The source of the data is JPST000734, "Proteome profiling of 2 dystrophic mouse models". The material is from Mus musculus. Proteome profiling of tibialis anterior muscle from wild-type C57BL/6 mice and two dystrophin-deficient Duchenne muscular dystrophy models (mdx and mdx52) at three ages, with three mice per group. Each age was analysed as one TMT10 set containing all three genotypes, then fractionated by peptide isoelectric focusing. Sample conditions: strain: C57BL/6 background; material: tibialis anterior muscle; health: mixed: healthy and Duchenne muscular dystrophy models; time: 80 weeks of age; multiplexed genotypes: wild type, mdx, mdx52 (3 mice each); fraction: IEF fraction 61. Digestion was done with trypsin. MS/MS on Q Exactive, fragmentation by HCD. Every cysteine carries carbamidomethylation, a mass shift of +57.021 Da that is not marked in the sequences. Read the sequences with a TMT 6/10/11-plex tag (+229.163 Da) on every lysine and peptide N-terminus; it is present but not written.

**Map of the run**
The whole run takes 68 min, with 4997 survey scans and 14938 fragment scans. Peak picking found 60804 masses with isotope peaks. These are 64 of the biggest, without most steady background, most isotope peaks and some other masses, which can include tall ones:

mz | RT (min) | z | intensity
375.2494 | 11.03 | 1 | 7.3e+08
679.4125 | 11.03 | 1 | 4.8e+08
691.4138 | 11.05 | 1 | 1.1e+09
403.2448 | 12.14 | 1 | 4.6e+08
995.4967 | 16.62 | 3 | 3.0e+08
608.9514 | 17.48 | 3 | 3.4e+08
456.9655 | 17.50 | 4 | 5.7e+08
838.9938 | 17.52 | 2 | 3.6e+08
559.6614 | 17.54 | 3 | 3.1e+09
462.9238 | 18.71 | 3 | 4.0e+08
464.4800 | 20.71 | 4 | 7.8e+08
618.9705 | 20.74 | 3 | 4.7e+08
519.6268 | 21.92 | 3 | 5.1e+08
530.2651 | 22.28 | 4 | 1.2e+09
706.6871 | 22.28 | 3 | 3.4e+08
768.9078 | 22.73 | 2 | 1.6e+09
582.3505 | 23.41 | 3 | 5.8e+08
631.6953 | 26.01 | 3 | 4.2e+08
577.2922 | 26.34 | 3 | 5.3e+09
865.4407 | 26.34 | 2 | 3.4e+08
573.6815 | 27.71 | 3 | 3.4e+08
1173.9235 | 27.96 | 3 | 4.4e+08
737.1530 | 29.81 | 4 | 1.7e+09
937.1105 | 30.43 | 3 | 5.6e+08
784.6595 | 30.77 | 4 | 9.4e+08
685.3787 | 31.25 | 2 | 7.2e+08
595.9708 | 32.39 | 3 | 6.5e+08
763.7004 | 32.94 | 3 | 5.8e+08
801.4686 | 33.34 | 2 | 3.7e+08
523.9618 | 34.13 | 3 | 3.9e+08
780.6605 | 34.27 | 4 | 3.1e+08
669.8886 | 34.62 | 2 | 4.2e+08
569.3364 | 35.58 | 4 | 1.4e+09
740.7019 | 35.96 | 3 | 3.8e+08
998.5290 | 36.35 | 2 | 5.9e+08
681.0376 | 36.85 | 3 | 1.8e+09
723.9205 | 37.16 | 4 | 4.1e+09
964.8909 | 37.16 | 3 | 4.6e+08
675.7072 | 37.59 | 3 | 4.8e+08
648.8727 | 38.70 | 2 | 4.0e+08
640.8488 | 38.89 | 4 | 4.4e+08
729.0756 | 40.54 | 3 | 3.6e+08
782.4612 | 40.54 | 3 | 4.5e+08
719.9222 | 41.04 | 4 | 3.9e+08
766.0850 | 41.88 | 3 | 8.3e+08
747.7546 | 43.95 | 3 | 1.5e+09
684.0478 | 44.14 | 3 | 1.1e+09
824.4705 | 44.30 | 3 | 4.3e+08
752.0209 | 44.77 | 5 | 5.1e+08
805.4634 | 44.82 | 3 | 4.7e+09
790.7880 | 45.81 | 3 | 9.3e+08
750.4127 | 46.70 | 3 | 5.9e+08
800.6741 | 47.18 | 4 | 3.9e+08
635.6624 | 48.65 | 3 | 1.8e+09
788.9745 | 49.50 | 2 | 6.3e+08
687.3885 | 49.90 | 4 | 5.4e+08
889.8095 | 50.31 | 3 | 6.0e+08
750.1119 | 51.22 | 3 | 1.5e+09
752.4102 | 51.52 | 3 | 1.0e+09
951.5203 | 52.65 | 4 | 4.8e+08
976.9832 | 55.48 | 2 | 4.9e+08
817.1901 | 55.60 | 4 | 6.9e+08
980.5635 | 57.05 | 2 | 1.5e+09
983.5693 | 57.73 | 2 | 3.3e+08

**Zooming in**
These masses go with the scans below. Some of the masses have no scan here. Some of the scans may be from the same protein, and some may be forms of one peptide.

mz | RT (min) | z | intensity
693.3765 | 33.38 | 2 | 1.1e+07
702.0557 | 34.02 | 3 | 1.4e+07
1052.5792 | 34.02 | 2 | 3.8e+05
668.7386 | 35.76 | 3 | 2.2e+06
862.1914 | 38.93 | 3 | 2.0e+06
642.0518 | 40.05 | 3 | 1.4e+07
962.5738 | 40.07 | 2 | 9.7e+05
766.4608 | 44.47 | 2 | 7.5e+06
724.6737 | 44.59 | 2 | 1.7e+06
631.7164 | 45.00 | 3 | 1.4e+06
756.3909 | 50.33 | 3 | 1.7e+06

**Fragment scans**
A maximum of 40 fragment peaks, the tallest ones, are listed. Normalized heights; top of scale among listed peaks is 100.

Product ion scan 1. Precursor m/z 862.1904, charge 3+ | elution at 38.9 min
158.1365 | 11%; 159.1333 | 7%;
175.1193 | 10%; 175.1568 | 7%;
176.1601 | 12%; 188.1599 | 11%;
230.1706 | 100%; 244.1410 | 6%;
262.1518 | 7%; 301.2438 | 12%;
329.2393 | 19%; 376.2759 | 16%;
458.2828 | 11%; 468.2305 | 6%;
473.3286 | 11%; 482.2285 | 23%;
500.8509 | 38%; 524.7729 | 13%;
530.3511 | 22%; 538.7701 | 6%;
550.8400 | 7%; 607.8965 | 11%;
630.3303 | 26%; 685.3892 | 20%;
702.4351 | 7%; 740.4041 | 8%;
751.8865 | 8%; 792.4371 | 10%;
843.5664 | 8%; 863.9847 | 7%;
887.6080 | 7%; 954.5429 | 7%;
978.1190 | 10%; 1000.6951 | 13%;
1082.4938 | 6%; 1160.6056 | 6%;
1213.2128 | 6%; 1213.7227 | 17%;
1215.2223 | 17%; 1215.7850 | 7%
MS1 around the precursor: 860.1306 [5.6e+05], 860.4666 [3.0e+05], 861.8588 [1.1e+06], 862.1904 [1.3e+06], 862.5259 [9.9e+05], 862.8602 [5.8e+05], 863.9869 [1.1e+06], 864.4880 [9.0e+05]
Peak annotations:
230.17 tag ion
301.24 a1
329.24 b1
376.28 y1
458.28 b2
473.33 y2
500.85 y5(2+)
530.35 y3
550.84 b6(2+)
607.90 y7(2+)
630.33 b4
685.39 b9(2+)
792.44 b11(2+)
887.61 y4
1000.70 y5
Possible sequences:
#1 VEGDLKGPDVDIKGPK selected as M+1 (confidence 99%)

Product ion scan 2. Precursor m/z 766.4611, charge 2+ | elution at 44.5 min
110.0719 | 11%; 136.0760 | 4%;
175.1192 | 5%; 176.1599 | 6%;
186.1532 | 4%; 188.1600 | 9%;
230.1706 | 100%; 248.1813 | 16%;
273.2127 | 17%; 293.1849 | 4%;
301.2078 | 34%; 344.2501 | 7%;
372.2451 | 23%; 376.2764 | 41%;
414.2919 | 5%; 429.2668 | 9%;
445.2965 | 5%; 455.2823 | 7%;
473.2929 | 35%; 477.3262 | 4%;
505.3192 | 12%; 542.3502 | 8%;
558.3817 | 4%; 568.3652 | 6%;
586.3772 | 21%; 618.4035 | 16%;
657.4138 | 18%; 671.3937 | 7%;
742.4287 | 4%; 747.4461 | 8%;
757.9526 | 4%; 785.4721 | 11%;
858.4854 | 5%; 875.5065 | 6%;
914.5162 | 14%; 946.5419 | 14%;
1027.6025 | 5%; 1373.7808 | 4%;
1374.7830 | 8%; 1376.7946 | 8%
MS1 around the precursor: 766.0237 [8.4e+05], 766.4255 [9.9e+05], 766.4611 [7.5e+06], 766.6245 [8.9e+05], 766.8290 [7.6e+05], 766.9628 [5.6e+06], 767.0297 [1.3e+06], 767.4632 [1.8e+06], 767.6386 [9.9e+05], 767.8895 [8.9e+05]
Peak annotations:
230.17 tag ion
273.21 a1
301.21 b1
344.25 a2
372.25 b2
376.28 y1
445.30 a3
455.28 b3-H2O
473.29 b3
505.32 y2
558.38 a4
568.37 b4-H2O
586.38 b4
618.40 y3
657.41 b5
747.45 y4
757.95 precursor-NH3(2+)
785.47 b6
858.49 y5-NH3
875.51 y5
914.52 b7
946.54 y6
1027.60 b8
Possible sequences:
#1 AATLAQELEK (confidence 99%)

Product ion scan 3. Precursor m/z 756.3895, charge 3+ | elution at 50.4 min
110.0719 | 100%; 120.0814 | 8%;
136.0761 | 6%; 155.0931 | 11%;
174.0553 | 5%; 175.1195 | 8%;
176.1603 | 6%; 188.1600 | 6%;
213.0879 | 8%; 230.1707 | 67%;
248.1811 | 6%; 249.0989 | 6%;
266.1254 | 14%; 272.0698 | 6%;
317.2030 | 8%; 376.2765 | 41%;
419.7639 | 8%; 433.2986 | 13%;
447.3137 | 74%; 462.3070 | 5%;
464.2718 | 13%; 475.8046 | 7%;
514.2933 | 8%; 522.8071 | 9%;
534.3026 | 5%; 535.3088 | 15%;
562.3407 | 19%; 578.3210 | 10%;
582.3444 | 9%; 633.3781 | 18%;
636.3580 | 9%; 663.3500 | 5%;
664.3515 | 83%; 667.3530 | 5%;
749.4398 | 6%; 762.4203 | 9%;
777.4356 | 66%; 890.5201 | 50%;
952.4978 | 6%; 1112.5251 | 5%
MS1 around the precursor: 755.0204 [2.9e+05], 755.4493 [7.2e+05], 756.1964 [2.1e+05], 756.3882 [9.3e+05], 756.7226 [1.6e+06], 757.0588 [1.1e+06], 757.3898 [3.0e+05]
Peak annotations:
110.07 immonium H
120.08 immonium F
230.17 tag ion
266.13 internal-HQ
317.20 b1
376.28 y1
447.31 y2
464.27 b2
514.29 b7(2+)
535.31 b3
562.34 y3
578.32 b8(2+)
633.38 y4
636.36 a4
664.35 b4
749.44 a5
762.42 y5
777.44 b5
890.52 b6
952.50 y6
1112.53 y7
Possible sequences:
#1 SFAELLHQCW[Trp->Kynurenin]EADAK (confidence 90%)

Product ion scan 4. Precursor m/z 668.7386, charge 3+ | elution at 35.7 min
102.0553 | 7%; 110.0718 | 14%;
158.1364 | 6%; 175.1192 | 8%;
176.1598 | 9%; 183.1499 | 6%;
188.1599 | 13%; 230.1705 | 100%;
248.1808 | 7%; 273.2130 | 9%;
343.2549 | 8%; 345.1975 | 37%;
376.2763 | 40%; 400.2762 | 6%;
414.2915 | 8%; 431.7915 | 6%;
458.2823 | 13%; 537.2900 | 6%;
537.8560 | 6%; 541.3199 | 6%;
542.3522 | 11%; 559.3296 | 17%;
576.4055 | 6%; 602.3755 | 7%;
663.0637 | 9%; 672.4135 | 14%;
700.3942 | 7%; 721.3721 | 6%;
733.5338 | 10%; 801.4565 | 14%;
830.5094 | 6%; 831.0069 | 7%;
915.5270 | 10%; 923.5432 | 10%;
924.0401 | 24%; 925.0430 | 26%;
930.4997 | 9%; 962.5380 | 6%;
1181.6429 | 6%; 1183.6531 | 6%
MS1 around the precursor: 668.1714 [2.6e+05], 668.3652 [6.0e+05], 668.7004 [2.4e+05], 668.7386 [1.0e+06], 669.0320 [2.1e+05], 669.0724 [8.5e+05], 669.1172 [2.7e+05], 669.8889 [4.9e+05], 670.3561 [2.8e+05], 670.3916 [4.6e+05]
Peak annotations:
102.06 immonium E
230.17 tag ion
345.20 b1
376.28 y1
458.28 b2
537.86 y5(2+)
541.32 b3-H2O
559.33 b3
602.38 y6(2+)
663.06 precursor-NH3(3+)
672.41 b4
733.53 y2
801.46 b5
830.51 y10(2+)
831.01 y10(2+) 13C
930.50 b6
Possible sequences:
#1 DLTLEENQVKK (confidence 99%)

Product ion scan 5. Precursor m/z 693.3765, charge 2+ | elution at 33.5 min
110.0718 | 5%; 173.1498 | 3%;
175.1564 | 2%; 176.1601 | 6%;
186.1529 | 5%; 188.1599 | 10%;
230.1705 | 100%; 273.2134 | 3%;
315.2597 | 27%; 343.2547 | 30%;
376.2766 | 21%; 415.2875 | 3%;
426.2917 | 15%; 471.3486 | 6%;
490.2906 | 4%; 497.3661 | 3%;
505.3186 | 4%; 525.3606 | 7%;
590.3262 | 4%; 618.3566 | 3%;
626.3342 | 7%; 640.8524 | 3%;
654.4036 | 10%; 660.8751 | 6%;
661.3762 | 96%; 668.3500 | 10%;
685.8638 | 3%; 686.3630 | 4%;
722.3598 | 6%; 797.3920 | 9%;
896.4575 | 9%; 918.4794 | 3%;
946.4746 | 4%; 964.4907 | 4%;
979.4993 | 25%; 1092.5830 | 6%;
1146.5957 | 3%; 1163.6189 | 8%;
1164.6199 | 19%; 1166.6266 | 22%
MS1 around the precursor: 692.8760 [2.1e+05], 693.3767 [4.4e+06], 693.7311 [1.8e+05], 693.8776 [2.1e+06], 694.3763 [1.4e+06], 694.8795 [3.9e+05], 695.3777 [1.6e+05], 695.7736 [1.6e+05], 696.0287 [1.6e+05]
Peak annotations:
230.17 tag ion
315.26 a1
343.25 b1
376.28 y1
426.29 b2-CH4SO
490.29 b2
505.32 y2
525.36 b3-CH4SO
654.40 b4-CH4SO
661.38 precursor-CH4SO(2+)
668.35 y3
797.39 y4
896.46 y5
946.47 b6-CH4SO
979.50 y6-CH4SO
Possible sequences:
#1 LM[Oxidation]VEM[Dioxidation]EK (confidence 90%)

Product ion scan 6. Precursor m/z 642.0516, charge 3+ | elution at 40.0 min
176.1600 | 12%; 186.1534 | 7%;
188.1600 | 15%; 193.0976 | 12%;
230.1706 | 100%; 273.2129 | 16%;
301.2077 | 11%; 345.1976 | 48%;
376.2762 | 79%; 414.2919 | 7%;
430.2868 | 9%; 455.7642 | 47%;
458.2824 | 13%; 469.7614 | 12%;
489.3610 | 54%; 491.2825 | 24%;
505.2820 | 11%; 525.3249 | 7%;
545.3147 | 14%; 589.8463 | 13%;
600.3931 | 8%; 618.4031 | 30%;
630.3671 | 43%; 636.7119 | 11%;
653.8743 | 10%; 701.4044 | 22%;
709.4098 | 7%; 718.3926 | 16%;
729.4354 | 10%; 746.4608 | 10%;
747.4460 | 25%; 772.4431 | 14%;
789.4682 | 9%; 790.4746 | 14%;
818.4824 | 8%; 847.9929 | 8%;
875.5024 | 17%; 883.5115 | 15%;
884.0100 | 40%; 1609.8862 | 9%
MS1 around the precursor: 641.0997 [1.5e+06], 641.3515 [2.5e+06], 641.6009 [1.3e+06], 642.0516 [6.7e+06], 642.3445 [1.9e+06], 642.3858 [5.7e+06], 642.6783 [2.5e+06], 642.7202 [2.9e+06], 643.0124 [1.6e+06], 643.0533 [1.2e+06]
Peak annotations:
230.17 tag ion
345.20 b1
376.28 y1
430.29 a2
458.28 b2
489.36 y2
525.32 b5(2+)
545.31 b3
589.85 b6(2+)
600.39 y3-H2O
618.40 y3
653.87 b7(2+)
718.39 b8(2+)
729.44 y4-NH3
746.46 y4
790.47 y9(2+)
875.50 y5
Possible sequences:
#1 DLSFKEQELK (confidence 99%)

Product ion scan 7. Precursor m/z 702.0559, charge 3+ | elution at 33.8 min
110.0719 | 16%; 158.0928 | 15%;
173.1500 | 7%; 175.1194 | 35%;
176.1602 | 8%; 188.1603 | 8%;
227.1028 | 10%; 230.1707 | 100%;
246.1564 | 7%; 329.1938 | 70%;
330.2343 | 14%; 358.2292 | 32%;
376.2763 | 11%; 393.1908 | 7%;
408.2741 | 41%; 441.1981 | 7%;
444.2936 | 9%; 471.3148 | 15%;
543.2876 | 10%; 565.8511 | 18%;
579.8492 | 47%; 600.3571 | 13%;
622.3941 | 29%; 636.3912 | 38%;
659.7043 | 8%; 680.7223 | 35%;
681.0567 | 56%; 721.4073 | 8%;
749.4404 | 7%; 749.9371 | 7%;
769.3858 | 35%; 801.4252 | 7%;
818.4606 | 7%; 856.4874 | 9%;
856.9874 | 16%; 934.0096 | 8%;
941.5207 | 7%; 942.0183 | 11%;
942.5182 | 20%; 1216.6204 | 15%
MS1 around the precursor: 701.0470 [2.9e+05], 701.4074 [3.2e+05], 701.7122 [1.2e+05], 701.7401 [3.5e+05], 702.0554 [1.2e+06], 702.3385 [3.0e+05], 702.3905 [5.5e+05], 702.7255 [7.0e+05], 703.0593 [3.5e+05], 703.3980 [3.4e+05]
Peak annotations:
158.09 y1-NH3
175.12 y1
230.17 tag ion
246.16 y2
329.19 y3-CH4SO
330.23 a1
358.23 b1
393.19 y3
441.20 internal-PEVD
471.31 b2
543.29 y5-CH4SO
579.85 b6(2+)
600.36 b3
636.39 b7(2+)
680.72 precursor-CH4SO(3+)
681.06 precursor-CH4SO(3+) 13C
749.44 b9(2+)
749.94 b9(2+) 13C
769.39 y7-CH4SO
801.43 b5
856.49 b11(2+)
856.99 b11(2+) 13C
Possible sequences:
#1 QLESNKIPEVDM[Oxidation]AR (confidence 99%)

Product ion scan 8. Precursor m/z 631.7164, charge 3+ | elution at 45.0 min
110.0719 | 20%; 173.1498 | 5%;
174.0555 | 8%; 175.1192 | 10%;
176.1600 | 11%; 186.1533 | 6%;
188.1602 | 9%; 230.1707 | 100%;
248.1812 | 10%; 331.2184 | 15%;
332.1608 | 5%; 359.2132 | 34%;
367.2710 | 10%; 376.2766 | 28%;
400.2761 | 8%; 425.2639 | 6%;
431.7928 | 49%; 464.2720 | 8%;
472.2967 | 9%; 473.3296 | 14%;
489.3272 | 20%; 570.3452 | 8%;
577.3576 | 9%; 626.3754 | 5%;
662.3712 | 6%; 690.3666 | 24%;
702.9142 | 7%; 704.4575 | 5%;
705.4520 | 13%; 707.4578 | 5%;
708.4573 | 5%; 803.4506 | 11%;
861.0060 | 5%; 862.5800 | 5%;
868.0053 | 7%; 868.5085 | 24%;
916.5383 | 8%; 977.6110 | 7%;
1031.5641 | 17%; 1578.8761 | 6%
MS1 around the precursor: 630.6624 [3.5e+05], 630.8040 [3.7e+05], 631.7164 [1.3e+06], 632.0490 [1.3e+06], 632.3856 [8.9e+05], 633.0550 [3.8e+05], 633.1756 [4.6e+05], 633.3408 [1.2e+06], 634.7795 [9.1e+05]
Peak annotations:
230.17 tag ion
331.22 a1
332.16 internal-LW[Dioxidation]
359.21 b1
367.27 y2(2+)
376.28 y1
431.79 y3(2+)
472.30 b2
662.37 a3
690.37 b3
702.91 y7-NH3(2+)
803.45 b4
862.58 y3
916.54 b5
977.61 y4
1031.56 b6
Possible sequences:
#1 ELW[Dioxidation]IIDEKK (confidence 90%)

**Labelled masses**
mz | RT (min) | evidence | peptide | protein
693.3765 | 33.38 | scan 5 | LM[Oxidation]VEM[Dioxidation]EK | Ckm
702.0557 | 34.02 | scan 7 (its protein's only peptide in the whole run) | QLESNKIPEVDM[Oxidation]AR | Psap (rests on one peptide)
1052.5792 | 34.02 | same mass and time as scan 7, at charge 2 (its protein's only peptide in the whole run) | QLESNKIPEVDM[Oxidation]AR | Psap (rests on one peptide)
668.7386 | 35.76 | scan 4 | DLTLEENQVKK | Smc1a
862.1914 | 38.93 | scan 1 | VEGDLKGPDVDIKGPK selected as M+1 | Ahnak
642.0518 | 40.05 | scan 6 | DLSFKEQELK | Map3k20
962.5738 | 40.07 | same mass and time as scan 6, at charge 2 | DLSFKEQELK | Map3k20
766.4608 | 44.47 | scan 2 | AATLAQELEK | Smc1a
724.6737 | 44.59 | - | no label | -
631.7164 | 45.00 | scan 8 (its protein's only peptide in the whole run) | ELW[Dioxidation]IIDEKK | Etfdh (rests on one peptide)
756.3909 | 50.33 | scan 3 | SFAELLHQCW[Trp->Kynurenin]EADAK | Map3k20

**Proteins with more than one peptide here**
- Scans 2 and 4: 2 peptides of Structural maintenance of chromosomes protein 1A (Smc1a, Q9CU62). These scans cover residues 364-374 and 386-395 of its 1233 residues.
- Scans 3 and 6: 2 peptides of Mitogen-activated protein kinase kinase kinase 20 (Map3k20, Q9ESL4). These scans cover residues 234-248 and 300-309 of its 802 residues.